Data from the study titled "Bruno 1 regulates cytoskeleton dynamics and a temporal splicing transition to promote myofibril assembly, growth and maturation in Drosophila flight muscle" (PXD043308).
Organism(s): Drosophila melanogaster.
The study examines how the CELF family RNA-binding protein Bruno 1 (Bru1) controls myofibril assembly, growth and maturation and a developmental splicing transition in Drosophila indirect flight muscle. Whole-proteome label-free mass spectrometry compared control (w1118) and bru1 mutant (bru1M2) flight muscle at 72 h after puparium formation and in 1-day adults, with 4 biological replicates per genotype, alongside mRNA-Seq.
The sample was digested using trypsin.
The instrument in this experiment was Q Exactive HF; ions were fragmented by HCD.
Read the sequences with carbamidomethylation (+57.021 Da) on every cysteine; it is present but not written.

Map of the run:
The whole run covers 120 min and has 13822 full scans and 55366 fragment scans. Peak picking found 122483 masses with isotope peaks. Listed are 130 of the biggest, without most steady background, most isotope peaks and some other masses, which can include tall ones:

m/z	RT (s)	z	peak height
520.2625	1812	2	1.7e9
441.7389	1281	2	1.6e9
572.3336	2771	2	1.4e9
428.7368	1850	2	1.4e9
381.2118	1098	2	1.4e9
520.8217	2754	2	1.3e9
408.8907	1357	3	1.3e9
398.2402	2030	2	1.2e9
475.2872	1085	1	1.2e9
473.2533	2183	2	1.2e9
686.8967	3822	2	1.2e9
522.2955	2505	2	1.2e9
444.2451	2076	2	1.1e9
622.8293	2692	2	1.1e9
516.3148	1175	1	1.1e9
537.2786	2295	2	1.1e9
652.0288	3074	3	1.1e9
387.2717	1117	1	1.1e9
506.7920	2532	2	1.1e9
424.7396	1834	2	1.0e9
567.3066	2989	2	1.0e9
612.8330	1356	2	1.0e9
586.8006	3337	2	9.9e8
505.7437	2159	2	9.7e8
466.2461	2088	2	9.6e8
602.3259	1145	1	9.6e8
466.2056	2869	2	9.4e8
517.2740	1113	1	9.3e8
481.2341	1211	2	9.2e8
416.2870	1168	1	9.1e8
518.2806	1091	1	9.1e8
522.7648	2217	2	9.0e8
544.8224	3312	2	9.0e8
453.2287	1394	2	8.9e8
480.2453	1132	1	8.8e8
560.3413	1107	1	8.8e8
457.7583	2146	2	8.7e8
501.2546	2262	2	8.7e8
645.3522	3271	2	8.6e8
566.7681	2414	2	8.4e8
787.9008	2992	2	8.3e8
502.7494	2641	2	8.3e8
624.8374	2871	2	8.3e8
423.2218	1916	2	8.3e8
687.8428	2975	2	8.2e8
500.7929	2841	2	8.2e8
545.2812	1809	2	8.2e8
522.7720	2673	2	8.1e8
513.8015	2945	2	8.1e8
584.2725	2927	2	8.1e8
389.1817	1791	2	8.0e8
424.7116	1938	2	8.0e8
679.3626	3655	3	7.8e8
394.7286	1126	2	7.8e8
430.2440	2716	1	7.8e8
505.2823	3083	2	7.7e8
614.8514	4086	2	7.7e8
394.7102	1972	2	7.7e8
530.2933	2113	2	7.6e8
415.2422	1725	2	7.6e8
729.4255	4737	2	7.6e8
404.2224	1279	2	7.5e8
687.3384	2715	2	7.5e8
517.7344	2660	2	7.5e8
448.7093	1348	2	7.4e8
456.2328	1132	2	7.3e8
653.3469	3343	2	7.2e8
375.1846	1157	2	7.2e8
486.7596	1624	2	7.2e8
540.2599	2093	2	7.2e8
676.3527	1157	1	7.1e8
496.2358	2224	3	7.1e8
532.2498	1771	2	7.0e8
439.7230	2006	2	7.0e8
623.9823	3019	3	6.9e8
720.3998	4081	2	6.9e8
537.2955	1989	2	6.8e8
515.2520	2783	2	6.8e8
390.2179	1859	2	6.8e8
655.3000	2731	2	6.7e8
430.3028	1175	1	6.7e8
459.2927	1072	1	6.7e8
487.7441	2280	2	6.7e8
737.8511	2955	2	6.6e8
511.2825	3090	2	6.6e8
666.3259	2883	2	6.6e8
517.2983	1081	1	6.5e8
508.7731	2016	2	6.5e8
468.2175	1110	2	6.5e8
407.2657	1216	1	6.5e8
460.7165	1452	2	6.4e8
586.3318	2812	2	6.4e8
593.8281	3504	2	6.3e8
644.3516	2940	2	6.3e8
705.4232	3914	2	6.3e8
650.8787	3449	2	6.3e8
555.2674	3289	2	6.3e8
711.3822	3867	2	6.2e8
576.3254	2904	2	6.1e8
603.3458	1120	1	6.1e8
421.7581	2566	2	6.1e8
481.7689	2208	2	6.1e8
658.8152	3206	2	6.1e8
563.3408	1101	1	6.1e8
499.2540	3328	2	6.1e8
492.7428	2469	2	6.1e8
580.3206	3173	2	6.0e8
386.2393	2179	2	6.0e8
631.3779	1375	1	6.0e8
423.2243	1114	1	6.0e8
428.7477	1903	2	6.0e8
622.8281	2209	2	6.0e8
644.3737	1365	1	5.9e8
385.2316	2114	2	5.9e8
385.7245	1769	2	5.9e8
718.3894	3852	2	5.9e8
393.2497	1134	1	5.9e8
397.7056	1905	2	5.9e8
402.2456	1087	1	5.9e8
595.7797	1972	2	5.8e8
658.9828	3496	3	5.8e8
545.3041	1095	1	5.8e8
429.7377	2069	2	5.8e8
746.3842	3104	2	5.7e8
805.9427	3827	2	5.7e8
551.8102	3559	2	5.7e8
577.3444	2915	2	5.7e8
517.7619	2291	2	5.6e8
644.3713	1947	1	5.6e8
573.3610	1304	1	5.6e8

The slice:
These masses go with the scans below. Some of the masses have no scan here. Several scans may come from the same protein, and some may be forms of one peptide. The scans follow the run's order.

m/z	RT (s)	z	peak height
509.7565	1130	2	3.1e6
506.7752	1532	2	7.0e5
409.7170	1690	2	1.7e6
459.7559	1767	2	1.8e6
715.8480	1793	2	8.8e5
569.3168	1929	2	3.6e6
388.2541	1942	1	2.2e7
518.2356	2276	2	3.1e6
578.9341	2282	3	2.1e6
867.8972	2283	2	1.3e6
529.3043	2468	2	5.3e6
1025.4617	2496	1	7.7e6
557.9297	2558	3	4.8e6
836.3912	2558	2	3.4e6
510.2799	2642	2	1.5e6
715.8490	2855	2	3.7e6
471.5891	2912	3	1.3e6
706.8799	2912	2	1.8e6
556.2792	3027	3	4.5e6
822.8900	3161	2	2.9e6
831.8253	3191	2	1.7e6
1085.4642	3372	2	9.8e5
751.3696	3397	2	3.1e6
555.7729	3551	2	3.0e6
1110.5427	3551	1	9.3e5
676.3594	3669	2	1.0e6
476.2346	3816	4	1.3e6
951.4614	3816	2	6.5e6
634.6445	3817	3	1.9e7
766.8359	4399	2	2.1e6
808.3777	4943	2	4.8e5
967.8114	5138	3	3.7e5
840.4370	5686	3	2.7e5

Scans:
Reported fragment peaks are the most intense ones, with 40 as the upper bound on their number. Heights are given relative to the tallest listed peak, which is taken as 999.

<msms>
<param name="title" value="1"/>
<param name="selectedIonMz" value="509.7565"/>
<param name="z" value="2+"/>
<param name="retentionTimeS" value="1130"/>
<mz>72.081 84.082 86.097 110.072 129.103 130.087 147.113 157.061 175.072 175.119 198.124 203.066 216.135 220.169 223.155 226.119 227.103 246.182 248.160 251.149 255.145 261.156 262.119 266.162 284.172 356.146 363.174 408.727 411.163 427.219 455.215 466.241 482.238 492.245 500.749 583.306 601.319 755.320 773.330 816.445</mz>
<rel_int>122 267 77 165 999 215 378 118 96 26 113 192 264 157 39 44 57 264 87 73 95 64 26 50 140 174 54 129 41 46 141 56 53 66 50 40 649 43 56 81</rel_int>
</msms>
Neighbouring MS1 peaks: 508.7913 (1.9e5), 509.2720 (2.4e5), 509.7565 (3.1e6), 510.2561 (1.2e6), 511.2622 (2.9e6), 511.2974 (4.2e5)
Candidate peptides:
1. SDSKPEEVK [confident, 99%]
Peak identities: imm V (72.081) | imm K-NH3 (84.082) | y1-H2O (129.103) | y1-NH3 (130.087) | y1 (147.113) | a2 (175.072) | int(SK-H2O) (198.124) | b2 (203.066) | int(SK) (216.135) | int(PE) (227.103) | y2 (246.182) | int(PEE) (356.146) | y7^2+ (408.727) | int(PEEV) (455.215) | y8^2+ (466.241) | p-H2O^2+ (500.749) | y5-H2O (583.306) | y5 (601.319) | b7-H2O (755.320) | b7 (773.330) | y7 (816.445)

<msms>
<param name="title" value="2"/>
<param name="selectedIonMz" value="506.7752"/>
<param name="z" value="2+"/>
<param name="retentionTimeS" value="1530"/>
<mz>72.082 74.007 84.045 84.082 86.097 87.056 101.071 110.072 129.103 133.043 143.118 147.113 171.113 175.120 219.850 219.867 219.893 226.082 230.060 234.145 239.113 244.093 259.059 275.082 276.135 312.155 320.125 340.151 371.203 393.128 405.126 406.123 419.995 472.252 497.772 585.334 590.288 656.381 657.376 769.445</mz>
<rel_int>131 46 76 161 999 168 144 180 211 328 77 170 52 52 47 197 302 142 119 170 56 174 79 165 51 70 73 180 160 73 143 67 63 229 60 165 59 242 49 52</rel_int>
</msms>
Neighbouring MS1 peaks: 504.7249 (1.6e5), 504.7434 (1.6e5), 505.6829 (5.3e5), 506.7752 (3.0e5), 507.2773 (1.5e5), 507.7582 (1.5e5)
Candidate peptides:
1. QDIAITHSK [confident, 99%]
Peak identities: imm Q-NH3 (84.045) | imm K-NH3 (84.082) | imm L/I (86.097) | a1 (101.071) | imm H (110.072) | y1-H2O (129.103) | y1 (147.113) | b2-H2O (226.082) | y2 (234.145) | int(TH) (239.113) | b2 (244.093) | b3-NH3 (340.151) | y3 (371.203) | y4 (472.252) | p-H2O^2+ (497.772) | y5 (585.334) | y6 (656.381) | y7 (769.445)

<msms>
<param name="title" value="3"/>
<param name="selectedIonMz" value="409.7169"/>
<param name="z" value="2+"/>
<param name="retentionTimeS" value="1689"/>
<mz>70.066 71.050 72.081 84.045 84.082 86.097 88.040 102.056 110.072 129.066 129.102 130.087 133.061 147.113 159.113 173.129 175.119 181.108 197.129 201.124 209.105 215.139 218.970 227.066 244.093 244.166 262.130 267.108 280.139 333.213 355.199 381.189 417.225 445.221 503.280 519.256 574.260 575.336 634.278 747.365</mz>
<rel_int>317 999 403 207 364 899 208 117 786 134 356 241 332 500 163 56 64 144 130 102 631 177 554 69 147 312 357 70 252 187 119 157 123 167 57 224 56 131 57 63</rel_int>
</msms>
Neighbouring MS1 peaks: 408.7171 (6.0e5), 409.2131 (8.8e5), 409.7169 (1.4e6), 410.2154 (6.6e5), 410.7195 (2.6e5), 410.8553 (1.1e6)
Candidate peptides:
1. DQLESVK [likely, 70%]
Peak identities: imm V (72.081) | imm E-H2O (84.045) | imm K-NH3 (84.082) | imm L/I (86.097) | a1 (88.040) | imm E (102.056) | y1-H2O (129.102) | y1-NH3 (130.087) | y1 (147.113) | b2-NH3 (227.066) | b2 (244.093) | y3 (333.213) | y4-NH3 (445.221) | y5 (575.336)

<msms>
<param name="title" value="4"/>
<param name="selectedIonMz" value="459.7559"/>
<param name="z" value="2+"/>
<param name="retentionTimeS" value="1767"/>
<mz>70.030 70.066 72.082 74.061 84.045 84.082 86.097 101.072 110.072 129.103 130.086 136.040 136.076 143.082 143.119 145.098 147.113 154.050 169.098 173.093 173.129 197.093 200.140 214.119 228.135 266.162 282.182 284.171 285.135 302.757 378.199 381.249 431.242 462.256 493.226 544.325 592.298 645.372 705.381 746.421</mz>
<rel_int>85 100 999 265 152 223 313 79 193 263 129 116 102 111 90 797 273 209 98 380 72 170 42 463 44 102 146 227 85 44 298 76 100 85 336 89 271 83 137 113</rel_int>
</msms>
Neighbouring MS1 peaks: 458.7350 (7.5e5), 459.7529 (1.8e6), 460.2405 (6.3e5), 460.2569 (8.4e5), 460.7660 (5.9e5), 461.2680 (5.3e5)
Candidate peptides:
1. TATTIFHK [confident, 99%]
Peak identities: a1 (74.061) | imm K-NH3 (84.082) | imm L/I (86.097) | imm H (110.072) | y1-H2O (129.103) | y1-NH3 (130.086) | a2 (145.098) | y1 (147.113) | b2 (173.093) | y2-H2O (266.162) | y2 (284.171) | y3 (431.242) | y4 (544.325) | y5 (645.372) | y6 (746.421)

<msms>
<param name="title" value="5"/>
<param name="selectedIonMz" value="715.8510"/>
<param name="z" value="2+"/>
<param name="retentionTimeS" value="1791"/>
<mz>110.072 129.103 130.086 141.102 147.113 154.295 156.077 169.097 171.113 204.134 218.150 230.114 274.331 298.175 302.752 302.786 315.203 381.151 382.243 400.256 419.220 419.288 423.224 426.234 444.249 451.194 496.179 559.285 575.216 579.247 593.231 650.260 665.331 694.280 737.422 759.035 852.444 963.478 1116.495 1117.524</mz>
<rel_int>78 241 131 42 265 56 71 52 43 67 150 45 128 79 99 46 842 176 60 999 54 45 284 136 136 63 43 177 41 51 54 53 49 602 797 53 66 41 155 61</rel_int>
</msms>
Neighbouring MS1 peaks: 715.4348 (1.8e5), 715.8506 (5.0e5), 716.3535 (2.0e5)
Candidate peptides:
1. TPDHQDPPVEPAK [confident, 99%]
Peak identities: imm H (110.072) | y1-H2O (129.103) | y1-NH3 (130.086) | int(PA-CO) (141.102) | y1 (147.113) | int(PA) (169.097) | a2 (171.113) | y2 (218.150) | y3-NH3 (298.175) | y3 (315.203) | int(DHQ) (381.151) | int(PPVE) (423.224) | y4-H2O (426.234) | y4 (444.249) | b4 (451.194) | int(DHQD) (496.179) | y10^2+ (559.285) | b5 (579.247) | int(PDHQD) (593.231) | y12^2+ (665.331) | b6 (694.280) | y7 (737.422) | y8 (852.444) | y9-NH3 (963.478) | b10 (1116.495)

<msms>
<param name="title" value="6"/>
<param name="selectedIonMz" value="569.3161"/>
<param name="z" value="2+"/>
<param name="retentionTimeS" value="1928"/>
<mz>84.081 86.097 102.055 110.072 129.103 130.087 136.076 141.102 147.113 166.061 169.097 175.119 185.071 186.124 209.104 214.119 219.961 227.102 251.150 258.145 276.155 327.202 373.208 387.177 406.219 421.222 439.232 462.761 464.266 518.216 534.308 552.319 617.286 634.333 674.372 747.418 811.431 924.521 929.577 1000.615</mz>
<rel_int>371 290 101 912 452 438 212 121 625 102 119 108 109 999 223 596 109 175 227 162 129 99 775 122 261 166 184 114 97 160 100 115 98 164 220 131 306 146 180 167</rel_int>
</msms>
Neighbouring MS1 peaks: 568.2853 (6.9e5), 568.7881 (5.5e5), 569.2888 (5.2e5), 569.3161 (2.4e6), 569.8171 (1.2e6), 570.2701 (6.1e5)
Candidate peptides:
1. NVIHSTIPEK [confident, 99%]
Peak identities: imm K-NH3 (84.081) | imm L/I (86.097) | imm E (102.055) | imm H (110.072) | y1-H2O (129.103) | y1-NH3 (130.087) | y1 (147.113) | a2 (186.124) | b2 (214.119) | int(PE) (227.102) | int(IH) (251.150) | y2-H2O (258.145) | y2 (276.155) | b3 (327.202) | y3 (373.208) | y7^2+ (406.219) | int(IHST) (439.232) | y8^2+ (462.761) | b4 (464.266) | b6-H2O (634.333) | y6 (674.372) | b7-H2O (747.418) | y7 (811.431) | y8 (924.521)

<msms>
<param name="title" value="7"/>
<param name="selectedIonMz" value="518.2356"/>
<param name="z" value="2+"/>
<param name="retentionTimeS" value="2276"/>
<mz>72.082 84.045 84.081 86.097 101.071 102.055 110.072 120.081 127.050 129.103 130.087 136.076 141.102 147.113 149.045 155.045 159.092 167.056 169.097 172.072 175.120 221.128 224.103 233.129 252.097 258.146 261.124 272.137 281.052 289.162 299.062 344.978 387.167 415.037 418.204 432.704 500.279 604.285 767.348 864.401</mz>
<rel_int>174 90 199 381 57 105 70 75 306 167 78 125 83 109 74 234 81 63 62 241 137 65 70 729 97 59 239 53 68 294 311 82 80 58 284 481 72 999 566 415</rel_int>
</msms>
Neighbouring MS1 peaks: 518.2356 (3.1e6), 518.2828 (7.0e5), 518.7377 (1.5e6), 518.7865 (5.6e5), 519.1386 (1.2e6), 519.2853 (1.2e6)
Candidate peptides:
1. GNPYWENR [confident, 99%]
Peak identities: imm E-H2O (84.045) | imm E (102.055) | imm Y (136.076) | b2-NH3 (155.045) | imm W (159.092) | b2 (172.072) | y1 (175.120) | int(PY-CO) (233.129) | b3-NH3 (252.097) | int(PY) (261.124) | y2-NH3 (272.137) | y2 (289.162) | y3 (418.204) | y6^2+ (432.704) | y4 (604.285) | y5 (767.348) | y6 (864.401)

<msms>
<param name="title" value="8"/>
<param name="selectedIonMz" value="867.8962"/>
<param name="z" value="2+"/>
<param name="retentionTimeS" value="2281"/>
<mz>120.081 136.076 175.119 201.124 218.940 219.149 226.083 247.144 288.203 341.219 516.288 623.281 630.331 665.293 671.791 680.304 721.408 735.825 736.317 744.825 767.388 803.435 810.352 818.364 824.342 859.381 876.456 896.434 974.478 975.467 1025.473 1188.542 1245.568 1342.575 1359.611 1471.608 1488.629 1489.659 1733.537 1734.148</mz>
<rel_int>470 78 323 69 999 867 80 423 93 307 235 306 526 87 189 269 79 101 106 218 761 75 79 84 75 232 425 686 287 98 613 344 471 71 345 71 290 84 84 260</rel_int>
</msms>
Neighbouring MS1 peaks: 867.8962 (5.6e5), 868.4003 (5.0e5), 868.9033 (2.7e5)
Candidate peptides:
1. VFENGYEEHNNNLR [confident, 99%]
Peak identities: imm F (120.081) | imm Y (136.076) | y1 (175.119) | a2 (219.149) | b2 (247.144) | y2 (288.203) | y4 (516.288) | y10^2+ (623.281) | y5 (630.331) | y11-NH3^2+ (671.791) | y11^2+ (680.304) | y12-H2O^2+ (735.825) | y12-NH3^2+ (736.317) | y12^2+ (744.825) | y6 (767.388) | y13^2+ (818.364) | p-NH3^2+ (859.381) | y7 (896.434) | y8 (1025.473) | y9 (1188.542) | y10 (1245.568) | y11-NH3 (1342.575) | y11 (1359.611) | y12-NH3 (1471.608) | y12 (1488.629)

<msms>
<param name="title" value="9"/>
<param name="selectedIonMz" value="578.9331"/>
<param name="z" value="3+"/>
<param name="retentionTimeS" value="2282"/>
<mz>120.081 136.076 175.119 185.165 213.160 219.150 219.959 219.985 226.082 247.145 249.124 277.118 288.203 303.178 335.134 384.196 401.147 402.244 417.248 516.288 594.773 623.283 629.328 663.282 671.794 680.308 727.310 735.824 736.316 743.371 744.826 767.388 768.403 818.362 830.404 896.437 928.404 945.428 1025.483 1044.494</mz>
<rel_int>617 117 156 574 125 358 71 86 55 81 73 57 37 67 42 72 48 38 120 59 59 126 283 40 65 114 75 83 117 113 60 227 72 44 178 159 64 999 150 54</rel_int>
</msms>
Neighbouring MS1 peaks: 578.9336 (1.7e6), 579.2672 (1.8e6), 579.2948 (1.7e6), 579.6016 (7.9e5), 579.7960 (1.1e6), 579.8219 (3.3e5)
Same neutral mass as scan 8, in a different charge state and at about the same time. Recurring here: scan 8's y4, y6, y7, y8, y10^2+, y11^2+, y12^2+ and y13^2+.
Candidate peptides:
1. VFENGYEEHNNNLR [confident, 99%]
Peak identities: imm F (120.081) | imm Y (136.076) | y1 (175.119) | a2 (219.150) | b2 (247.145) | int(FE-CO) (249.124) | int(FE) (277.118) | y2 (288.203) | int(NGY) (335.134) | y6^2+ (384.196) | y3 (402.244) | y4 (516.288) | y9^2+ (594.773) | y10^2+ (623.283) | y11-NH3^2+ (671.794) | y11^2+ (680.308) | y12-H2O^2+ (735.824) | y12-NH3^2+ (736.316) | y12^2+ (744.826) | y6 (767.388) | y13^2+ (818.362) | y7 (896.437) | y8 (1025.483)
Apparently also in the isolation window: LVDSNPDIER/2 at m/z 579.29, with b2 (213.160) | y3 (417.248) | y5 (629.328) | y6 (743.371) | y7 (830.404) | y8 (945.428) | y9 (1044.494)

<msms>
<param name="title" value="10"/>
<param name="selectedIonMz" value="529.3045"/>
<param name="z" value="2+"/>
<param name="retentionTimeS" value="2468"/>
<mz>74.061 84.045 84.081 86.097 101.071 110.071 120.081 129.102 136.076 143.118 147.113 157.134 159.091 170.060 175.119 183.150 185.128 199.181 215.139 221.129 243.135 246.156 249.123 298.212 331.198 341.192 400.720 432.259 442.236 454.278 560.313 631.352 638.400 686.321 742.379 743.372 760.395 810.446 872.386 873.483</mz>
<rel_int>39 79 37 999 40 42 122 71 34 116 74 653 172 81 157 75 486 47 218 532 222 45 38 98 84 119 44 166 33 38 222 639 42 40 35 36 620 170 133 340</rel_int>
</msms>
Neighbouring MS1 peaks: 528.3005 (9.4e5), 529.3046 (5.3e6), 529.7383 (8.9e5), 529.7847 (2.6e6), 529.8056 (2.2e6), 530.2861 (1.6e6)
Candidate peptides:
1. ALLEAQSVAR [confident, 99%]
Peak identities: imm E-H2O (84.045) | imm L/I (86.097) | imm Q (101.071) | a2 (157.134) | y1 (175.119) | b2 (185.128) | int(LE-CO) (215.139) | int(LE) (243.135) | y2 (246.156) | b3 (298.212) | y4 (432.259) | y5 (560.313) | y6 (631.352) | y7-H2O (742.379) | y7-NH3 (743.372) | y7 (760.395) | y8 (873.483)

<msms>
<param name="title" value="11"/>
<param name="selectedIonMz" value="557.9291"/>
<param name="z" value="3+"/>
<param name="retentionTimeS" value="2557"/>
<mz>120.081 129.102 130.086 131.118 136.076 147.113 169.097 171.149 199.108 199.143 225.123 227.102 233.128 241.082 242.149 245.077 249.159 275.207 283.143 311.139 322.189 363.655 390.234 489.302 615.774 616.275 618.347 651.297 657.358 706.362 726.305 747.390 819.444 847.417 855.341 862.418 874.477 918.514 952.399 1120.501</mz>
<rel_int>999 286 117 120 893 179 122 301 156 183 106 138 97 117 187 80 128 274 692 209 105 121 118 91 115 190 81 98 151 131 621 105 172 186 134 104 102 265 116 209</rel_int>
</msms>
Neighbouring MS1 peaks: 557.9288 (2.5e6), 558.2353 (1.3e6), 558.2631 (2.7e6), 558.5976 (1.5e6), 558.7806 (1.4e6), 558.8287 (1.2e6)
Candidate peptides:
1. FYIQEEDEEVDKK [confident, 99%]
Peak identities: imm F (120.081) | y1-H2O (129.102) | y1-NH3 (130.086) | imm Y (136.076) | y1 (147.113) | int(IQ) (242.149) | int(ED) (245.077) | y2 (275.207) | a2 (283.143) | b2 (311.139) | y3 (390.234) | y4 (489.302) | y10-H2O^2+ (615.774) | y10-NH3^2+ (616.275) | y5 (618.347) | y6 (747.390) | y7 (862.418) | y9 (1120.501)

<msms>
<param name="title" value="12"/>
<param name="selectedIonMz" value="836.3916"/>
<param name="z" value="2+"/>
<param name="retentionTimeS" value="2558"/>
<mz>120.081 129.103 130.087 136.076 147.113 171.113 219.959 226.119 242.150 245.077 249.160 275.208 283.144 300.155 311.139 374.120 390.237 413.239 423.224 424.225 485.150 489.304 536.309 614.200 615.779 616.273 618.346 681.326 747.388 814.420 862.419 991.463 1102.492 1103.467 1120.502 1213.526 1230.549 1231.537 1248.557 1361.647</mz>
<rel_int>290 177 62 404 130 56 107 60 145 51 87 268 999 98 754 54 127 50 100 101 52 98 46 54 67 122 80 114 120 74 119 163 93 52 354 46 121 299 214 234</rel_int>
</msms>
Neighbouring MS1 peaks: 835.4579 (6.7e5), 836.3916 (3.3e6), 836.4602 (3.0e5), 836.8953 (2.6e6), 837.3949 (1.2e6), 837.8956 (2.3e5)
Same neutral mass as scan 11, in a different charge state and at about the same time. Shared peaks include that scan's y1, y2, y3, y4, y5, y6, y7 and y9.
Candidate peptides:
1. FYIQEEDEEVDKK [confident, 99%]
Peak identities: imm F (120.081) | y1-H2O (129.103) | y1-NH3 (130.087) | imm Y (136.076) | y1 (147.113) | int(IQ) (242.150) | int(ED) (245.077) | y2 (275.208) | a2 (283.144) | b2 (311.139) | int(EED) (374.120) | y3 (390.237) | b3 (424.225) | y4 (489.304) | y10-H2O^2+ (615.779) | y10-NH3^2+ (616.273) | y5 (618.346) | b5 (681.326) | y6 (747.388) | y7 (862.419) | y8 (991.463) | y9-H2O (1102.492) | y9-NH3 (1103.467) | y9 (1120.502) | y10-H2O (1230.549) | y10-NH3 (1231.537) | y10 (1248.557) | y11 (1361.647)

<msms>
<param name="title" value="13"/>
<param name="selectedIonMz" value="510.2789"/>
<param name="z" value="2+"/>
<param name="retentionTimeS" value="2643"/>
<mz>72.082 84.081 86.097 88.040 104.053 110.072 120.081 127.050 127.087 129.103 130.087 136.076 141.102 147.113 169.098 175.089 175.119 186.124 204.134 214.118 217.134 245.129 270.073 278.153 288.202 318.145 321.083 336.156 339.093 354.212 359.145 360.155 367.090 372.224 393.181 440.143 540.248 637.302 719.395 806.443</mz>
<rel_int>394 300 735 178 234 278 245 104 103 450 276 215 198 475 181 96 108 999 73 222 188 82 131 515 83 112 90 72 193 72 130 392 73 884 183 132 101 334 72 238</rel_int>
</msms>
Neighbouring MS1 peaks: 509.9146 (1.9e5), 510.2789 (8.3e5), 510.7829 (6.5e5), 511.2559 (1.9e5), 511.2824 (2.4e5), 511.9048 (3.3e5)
Candidate peptides:
1. NVSFTVPAGK [confident, 99%]
Peak identities: imm V (72.082) | imm K-NH3 (84.081) | imm F (120.081) | y1-H2O (129.103) | y1-NH3 (130.087) | y1 (147.113) | a2 (186.124) | y2 (204.134) | b2 (214.118) | int(SFT-H2O) (318.145) | int(SFT) (336.156) | y4-H2O (354.212) | y4 (372.224) | y8 (806.443)

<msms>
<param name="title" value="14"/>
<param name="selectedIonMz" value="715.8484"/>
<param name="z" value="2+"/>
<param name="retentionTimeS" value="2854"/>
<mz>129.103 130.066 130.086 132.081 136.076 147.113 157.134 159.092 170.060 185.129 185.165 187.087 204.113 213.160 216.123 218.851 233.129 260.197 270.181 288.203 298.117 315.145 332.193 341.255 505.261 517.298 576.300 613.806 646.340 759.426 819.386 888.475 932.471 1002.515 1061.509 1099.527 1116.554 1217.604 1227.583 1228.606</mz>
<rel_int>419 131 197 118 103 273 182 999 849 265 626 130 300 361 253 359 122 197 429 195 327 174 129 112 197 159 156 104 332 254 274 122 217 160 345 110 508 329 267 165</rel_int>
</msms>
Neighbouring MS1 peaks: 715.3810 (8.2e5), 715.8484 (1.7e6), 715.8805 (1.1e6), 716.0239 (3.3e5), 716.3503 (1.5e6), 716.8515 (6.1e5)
Candidate peptides:
1. WQNNEIEQEIK [confident, 99%]
Peak identities: y1-H2O (129.103) | y1-NH3 (130.086) | y1 (147.113) | imm W (159.092) | y2 (260.197) | b2-NH3 (298.117) | b2 (315.145) | y4 (517.298) | y10-H2O^2+ (613.806) | y5 (646.340) | y6 (759.426) | y7 (888.475) | y8 (1002.515) | y9-NH3 (1099.527) | y9 (1116.554) | y10-NH3 (1227.583)

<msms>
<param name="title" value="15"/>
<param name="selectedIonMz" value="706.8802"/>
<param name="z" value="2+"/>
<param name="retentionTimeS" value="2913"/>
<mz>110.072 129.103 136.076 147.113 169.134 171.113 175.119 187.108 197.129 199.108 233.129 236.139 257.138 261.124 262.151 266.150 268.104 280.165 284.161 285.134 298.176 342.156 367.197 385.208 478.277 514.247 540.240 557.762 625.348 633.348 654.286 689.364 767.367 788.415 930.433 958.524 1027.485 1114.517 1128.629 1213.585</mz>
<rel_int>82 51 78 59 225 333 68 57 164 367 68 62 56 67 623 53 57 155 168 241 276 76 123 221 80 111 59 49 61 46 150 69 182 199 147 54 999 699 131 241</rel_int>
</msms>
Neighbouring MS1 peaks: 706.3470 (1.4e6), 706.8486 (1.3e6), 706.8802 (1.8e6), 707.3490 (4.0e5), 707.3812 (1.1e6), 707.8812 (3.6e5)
Candidate peptides:
1. FHGLGIPNSELTK [probable, 90%]
Peak identities: imm H (110.072) | y1-H2O (129.103) | y1 (147.113) | a2 (257.138) | b2 (285.134) | b3 (342.156) | b6 (625.348) | y12^2+ (633.348) | y7 (788.415) | y9 (958.524) | y11 (1128.629)
Apparently also in the isolation window: TPVSPYLNYDSR/2 at m/z 706.35, with y1 (175.119) | b2 (199.108) | y2 (262.151) | b3 (298.176) | b4 (385.208) | y4 (540.240) | y5 (654.286) | y6 (767.367) | y7 (930.433) | y8 (1027.485) | y9 (1114.517) | y10 (1213.585)

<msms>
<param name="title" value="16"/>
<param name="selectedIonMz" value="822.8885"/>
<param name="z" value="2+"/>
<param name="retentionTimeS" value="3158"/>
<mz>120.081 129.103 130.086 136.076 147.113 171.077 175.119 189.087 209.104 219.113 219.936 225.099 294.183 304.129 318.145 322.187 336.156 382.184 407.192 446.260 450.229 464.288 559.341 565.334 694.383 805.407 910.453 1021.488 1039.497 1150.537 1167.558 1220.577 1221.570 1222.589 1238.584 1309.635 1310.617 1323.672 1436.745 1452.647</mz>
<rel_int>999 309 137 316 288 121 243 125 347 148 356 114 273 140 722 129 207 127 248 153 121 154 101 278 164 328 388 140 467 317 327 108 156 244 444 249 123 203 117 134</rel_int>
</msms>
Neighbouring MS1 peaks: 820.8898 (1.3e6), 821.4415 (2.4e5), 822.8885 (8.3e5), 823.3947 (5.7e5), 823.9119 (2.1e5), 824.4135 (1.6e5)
Candidate peptides:
1. STFAAQESEETGIFK [confident, 99%]
Peak identities: imm F (120.081) | y1-H2O (129.103) | y1-NH3 (130.086) | y1 (147.113) | b2-H2O (171.077) | b2 (189.087) | int(FA) (219.113) | y2 (294.183) | b3-H2O (318.145) | b3 (336.156) | b4 (407.192) | y4 (464.288) | y5 (565.334) | y6 (694.383) | y7-H2O (805.407) | y8 (910.453) | y9-H2O (1021.488) | y9 (1039.497) | y10-NH3 (1150.537) | y10 (1167.558) | y11-H2O (1220.577) | y11-NH3 (1221.570) | y11 (1238.584) | y12 (1309.635)

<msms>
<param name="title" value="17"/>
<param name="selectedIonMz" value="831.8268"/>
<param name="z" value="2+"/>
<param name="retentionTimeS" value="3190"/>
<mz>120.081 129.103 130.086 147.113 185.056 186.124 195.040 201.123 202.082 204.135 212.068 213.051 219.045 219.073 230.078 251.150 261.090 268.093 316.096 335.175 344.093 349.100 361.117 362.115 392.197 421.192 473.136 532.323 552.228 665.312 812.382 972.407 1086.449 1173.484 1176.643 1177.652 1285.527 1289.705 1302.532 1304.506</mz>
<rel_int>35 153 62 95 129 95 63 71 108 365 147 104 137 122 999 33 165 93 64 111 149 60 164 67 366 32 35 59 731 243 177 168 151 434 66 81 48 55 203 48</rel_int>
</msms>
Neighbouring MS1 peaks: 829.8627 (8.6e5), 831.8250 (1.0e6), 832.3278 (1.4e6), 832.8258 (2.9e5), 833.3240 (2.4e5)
Candidate peptides:
1. DNMESNCFICGMGK [confident, 99%]
Peak identities: imm F (120.081) | y1-H2O (129.103) | y1-NH3 (130.086) | y1 (147.113) | y2-H2O (186.124) | a2 (202.082) | y2 (204.135) | b2-H2O (212.068) | b2-NH3 (213.051) | b2 (230.078) | int(ME) (261.090) | y3 (335.175) | b3-NH3 (344.093) | int(CGM) (349.100) | b3 (361.117) | int(SNC) (362.115) | y4 (392.197) | int(CFI) (421.192) | b4-NH3 (473.136) | y5 (552.228) | y6 (665.312) | y7 (812.382) | y8 (972.407) | y9 (1086.449) | y10 (1173.484) | y11 (1302.532)

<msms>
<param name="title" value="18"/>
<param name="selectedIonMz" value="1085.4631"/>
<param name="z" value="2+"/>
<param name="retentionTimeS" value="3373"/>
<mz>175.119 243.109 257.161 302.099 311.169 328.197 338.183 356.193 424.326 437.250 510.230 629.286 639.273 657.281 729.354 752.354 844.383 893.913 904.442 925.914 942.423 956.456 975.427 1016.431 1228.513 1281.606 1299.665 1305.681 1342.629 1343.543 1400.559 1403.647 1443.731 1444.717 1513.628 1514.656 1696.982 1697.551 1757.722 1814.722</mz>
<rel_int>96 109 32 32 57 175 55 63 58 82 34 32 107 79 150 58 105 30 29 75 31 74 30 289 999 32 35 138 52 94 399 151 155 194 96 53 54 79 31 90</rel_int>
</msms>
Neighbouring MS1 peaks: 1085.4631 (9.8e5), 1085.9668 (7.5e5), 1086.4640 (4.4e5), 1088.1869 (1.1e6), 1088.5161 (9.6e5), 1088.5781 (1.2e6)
Candidate peptides:
1. AGGGIGDEIGDPDGDDYEVYR [confident, 99%]
Peak identities: y1 (175.119) | b4 (243.109) | int(GDE) (302.099) | a5 (328.197) | y2 (338.183) | b5 (356.193) | y3 (437.250) | b7-H2O (510.230) | a8 (629.286) | b8-H2O (639.273) | b8 (657.281) | y5 (729.354) | b9-H2O (752.354) | y6 (844.383) | b11 (942.423) | y8 (1016.431) | y10 (1228.513) | y11 (1343.543) | y12 (1400.559) | y13 (1513.628) | y15 (1757.722) | y16 (1814.722)

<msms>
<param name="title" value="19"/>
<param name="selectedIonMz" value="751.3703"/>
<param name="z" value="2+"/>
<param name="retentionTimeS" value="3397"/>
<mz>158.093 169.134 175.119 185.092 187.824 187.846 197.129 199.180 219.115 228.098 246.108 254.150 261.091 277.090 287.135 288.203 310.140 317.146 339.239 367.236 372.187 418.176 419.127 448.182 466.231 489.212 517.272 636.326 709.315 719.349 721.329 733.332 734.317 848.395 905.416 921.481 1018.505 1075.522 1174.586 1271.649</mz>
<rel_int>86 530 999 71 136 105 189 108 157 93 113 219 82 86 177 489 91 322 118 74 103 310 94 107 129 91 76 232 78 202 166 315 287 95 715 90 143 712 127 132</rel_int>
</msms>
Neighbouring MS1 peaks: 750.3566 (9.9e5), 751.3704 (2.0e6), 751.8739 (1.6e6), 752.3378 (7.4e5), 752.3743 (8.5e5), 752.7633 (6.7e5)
Candidate peptides:
1. ETPVGLGEAMNDIR [confident, 99%]
Peak identities: y1-NH3 (158.093) | int(PV-CO) (169.134) | y1 (175.119) | int(PV) (197.129) | int(PVG) (254.150) | y2 (288.203) | b3-H2O (310.140) | int(PVGL) (367.236) | b5-H2O (466.231) | y4 (517.272) | y12^2+ (636.326) | y6 (719.349) | y7 (848.395) | y8 (905.416) | y9 (1018.505) | y10 (1075.522) | y11 (1174.586) | y12 (1271.649)

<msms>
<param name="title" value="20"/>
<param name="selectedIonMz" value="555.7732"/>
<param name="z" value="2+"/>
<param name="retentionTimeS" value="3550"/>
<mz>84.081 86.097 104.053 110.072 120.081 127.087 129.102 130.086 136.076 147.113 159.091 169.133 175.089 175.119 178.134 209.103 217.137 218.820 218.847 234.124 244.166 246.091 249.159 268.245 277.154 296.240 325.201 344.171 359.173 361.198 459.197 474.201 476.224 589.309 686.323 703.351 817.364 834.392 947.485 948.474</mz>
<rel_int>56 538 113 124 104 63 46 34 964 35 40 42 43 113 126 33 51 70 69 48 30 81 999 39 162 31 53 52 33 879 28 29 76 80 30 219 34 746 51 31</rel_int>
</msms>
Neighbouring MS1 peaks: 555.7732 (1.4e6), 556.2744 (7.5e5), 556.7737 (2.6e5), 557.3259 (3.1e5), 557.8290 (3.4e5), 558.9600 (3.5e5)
Candidate peptides:
1. YIMNIDWR [confident, 99%]
Peak identities: imm L/I (86.097) | imm M (104.053) | imm Y (136.076) | imm W (159.091) | y1 (175.119) | int(MN) (246.091) | a2 (249.159) | b2 (277.154) | y2-NH3 (344.171) | int(IMN) (359.173) | y2 (361.198) | y3-NH3 (459.197) | int(MNID) (474.201) | y3 (476.224) | y4 (589.309) | y5-NH3 (686.323) | y5 (703.351) | y6-NH3 (817.364) | y6 (834.392) | y7 (947.485)

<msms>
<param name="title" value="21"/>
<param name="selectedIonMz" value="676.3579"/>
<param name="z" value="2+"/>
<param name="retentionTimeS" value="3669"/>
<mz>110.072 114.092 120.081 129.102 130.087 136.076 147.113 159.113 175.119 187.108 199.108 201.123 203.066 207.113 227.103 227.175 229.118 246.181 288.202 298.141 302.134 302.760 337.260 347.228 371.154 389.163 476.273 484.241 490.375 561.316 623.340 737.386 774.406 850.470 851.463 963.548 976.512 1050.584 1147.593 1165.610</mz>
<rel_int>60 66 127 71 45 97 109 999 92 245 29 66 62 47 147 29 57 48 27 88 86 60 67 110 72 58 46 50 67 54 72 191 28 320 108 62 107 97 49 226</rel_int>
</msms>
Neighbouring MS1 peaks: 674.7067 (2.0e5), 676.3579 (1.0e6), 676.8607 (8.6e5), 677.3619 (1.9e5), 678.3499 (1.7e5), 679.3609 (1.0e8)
Candidate peptides:
1. SVDSLLNFETVK [confident, 99%]
Peak identities: imm F (120.081) | y1-H2O (129.102) | y1-NH3 (130.087) | y1 (147.113) | a2 (159.113) | b2 (187.108) | int(SL) (201.123) | int(DS) (203.066) | int(LL) (227.175) | y2 (246.181) | b3 (302.134) | y3 (347.228) | b4-H2O (371.154) | b4 (389.163) | y4 (476.273) | b5-H2O (484.241) | y5 (623.340) | y6 (737.386) | y7 (850.470) | y8 (963.548) | y9 (1050.584) | y10-H2O (1147.593) | y10 (1165.610)

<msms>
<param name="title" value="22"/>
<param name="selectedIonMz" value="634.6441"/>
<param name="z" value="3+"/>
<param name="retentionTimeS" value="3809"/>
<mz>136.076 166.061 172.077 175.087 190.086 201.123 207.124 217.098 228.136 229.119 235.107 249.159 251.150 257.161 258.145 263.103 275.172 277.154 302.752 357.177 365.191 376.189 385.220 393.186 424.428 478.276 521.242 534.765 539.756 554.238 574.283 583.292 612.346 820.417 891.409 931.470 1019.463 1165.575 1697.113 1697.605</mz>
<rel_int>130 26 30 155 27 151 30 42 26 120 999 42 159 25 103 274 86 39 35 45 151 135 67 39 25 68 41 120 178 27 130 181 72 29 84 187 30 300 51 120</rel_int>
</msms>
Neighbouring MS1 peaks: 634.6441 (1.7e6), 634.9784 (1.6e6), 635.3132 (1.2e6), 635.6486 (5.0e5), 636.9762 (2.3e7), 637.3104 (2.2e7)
Candidate peptides:
1. DFFDIVPHGFDTHVQK [probable, 90%]
Peak identities: int(DI-CO) (201.123) | int(VQ) (228.136) | int(DI) (229.119) | a2 (235.107) | y2-H2O (257.161) | y2-NH3 (258.145) | b2 (263.103) | y2 (275.172) | int(HVQ) (365.191) | int(FDI) (376.189) | y9^2+ (534.765) | int(PHGFD) (554.238) | y10-H2O^2+ (574.283) | y10^2+ (583.292) | y5 (612.346) | y14^2+ (820.417) | y8 (931.470) | y10 (1165.575)

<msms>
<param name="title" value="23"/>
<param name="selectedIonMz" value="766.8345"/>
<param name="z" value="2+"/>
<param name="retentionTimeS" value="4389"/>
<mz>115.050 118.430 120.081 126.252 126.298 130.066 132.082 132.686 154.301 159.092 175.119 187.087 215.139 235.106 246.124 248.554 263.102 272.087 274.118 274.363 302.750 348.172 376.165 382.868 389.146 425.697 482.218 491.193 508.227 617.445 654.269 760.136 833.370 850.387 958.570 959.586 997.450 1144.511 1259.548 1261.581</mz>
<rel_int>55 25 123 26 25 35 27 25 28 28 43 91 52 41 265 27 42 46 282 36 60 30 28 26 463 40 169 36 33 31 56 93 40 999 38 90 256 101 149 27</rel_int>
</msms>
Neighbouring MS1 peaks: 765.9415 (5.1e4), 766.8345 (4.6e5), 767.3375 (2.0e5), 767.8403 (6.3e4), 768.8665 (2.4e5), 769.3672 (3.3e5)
Candidate peptides:
1. SWDFFPVGDCFR [confident, 99%]
Peak identities: imm F (120.081) | imm W (159.092) | y1 (175.119) | int(DF-CO) (235.106) | a2 (246.124) | int(DF) (263.102) | b2 (274.118) | b3 (389.146) | y7^2+ (425.697) | y3 (482.218) | y5 (654.269) | y7 (850.387) | y8 (997.450) | y9 (1144.511) | y10 (1259.548)

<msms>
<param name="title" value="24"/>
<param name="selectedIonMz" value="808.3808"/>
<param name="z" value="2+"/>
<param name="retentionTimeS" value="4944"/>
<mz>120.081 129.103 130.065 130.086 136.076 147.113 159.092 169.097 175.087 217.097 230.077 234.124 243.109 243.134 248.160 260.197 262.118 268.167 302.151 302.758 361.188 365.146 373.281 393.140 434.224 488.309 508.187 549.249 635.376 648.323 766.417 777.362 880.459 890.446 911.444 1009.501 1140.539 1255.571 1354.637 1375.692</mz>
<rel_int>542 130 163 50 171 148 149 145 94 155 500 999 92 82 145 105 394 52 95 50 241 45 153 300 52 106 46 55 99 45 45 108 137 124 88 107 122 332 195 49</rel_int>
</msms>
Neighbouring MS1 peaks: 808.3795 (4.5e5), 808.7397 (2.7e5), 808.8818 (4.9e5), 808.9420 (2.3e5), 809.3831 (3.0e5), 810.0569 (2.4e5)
Candidate peptides:
1. NFVDMENMFDLLK [confident, 99%]
Peak identities: imm F (120.081) | y1-H2O (129.103) | y1-NH3 (130.086) | y1 (147.113) | a2 (234.124) | y2 (260.197) | b2 (262.118) | b3 (361.188) | y3 (373.281) | y4 (488.309) | int(NMFD) (508.187) | y5 (635.376) | y6 (766.417) | y7 (880.459) | y8 (1009.501) | y9 (1140.539) | y10 (1255.571) | y11 (1354.637)

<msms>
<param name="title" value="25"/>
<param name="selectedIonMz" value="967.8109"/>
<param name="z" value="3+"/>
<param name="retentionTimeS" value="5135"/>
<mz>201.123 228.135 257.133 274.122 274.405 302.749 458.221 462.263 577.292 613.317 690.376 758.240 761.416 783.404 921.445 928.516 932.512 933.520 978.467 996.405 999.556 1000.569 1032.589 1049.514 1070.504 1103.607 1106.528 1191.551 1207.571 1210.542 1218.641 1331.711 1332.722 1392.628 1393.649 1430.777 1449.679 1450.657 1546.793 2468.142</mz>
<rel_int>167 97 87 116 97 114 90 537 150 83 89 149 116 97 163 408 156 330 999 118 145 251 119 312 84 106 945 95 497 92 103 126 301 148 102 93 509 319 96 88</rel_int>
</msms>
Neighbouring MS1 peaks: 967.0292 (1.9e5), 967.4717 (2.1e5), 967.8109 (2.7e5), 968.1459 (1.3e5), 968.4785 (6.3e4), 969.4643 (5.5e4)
Candidate peptides: unassigned

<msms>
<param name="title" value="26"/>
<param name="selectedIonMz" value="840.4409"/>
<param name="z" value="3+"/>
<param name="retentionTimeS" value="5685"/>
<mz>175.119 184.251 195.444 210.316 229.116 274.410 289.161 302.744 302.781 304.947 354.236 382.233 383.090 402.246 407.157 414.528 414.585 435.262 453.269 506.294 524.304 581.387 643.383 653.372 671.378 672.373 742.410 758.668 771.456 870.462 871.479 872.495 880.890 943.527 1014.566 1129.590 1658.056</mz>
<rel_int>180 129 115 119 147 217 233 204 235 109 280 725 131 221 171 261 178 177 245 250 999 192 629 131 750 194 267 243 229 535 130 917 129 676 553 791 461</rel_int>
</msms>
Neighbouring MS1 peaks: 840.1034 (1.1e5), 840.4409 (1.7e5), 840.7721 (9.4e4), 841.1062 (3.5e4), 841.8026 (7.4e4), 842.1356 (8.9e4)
Candidate peptides: not identified

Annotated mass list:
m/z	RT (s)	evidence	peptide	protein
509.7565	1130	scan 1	SDSKPEEVK	Uncharacterized protein, isoform C (Q59DP3)
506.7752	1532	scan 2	QDIAITHSK	Uncharacterized protein, isoform C (Q59DP3)
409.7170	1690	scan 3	DQLESVK (uncertain)	RyR, if the peptide is right
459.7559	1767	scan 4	TATTIFHK	Uncharacterized protein, isoform C (Q59DP3)
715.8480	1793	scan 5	TPDHQDPPVEPAK	mRpL30
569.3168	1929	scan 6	NVIHSTIPEK	Uncharacterized protein, isoform C (Q59DP3)
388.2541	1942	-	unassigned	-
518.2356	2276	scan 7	GNPYWENR	mRpL30
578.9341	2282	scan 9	VFENGYEEHNNNLR	Uncharacterized protein, isoform C (Q59DP3)
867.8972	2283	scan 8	VFENGYEEHNNNLR	Uncharacterized protein, isoform C (Q59DP3)
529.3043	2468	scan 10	ALLEAQSVAR	Uncharacterized protein, isoform C (Q59DP3)
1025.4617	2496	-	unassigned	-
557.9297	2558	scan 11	FYIQEEDEEVDKK	RyR
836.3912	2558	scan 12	FYIQEEDEEVDKK	RyR
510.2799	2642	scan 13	NVSFTVPAGK	Hmt-1
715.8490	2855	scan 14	WQNNEIEQEIK	Uncharacterized protein, isoform C (Q59DP3)
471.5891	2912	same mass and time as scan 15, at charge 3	FHGLGIPNSELTK	Uncharacterized protein, isoform C (Q59DP3)
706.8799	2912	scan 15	FHGLGIPNSELTK	Uncharacterized protein, isoform C (Q59DP3)
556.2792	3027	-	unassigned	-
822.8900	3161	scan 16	STFAAQESEETGIFK	RyR
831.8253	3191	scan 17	DNMESNCFICGMGK	RyR
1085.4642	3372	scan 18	AGGGIGDEIGDPDGDDYEVYR	RyR
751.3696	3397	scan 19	ETPVGLGEAMNDIR	Uncharacterized protein, isoform C (Q59DP3)
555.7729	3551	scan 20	YIMNIDWR	RyR
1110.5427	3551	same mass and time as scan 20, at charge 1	YIMNIDWR	RyR
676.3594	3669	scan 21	SVDSLLNFETVK	Hmt-1
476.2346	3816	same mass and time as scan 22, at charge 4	DFFDIVPHGFDTHVQK	RyR
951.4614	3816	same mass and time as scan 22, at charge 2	DFFDIVPHGFDTHVQK	RyR
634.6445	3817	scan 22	DFFDIVPHGFDTHVQK	RyR
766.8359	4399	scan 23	SWDFFPVGDCFR	RyR
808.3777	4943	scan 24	NFVDMENMFDLLK	Hmt-1
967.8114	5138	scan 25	unassigned	-
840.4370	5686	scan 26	unassigned	-

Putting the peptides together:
- Scans 1, 2, 4, 6, 8, 9, 10, 14, 15 and 19: 9 peptides of Uncharacterized protein, isoform C (CG17467, Q59DP3). These scans cover residues 53-62, 85-92, 181-194, 197-205, 214-226, 254-267, 422-430, 571-580 and 591-601 of its 649 residues.
- Scans 5 and 7: 2 peptides of Large ribosomal subunit protein uL30m (mRpL30, Q8SYI9). These scans cover residues 44-56 and 68-75 of its 180 residues.
- Scans 11, 12, 16, 17, 18, 20, 22 and 23: 7 peptides of Ryanodine receptor (RyR, Q24498). These scans cover residues 4837-4859, 4947-4959, 4977-4997, 5036-5065 and 5102-5113 of its 5127 residues. Scan 3 may belong here too.
- Scans 13, 21 and 24: 3 peptides of ATP-binding cassette sub-family B member 6 (Hmt-1, Q9VF20). These scans cover residues 438-449, 543-555 and 594-603 of its 866 residues.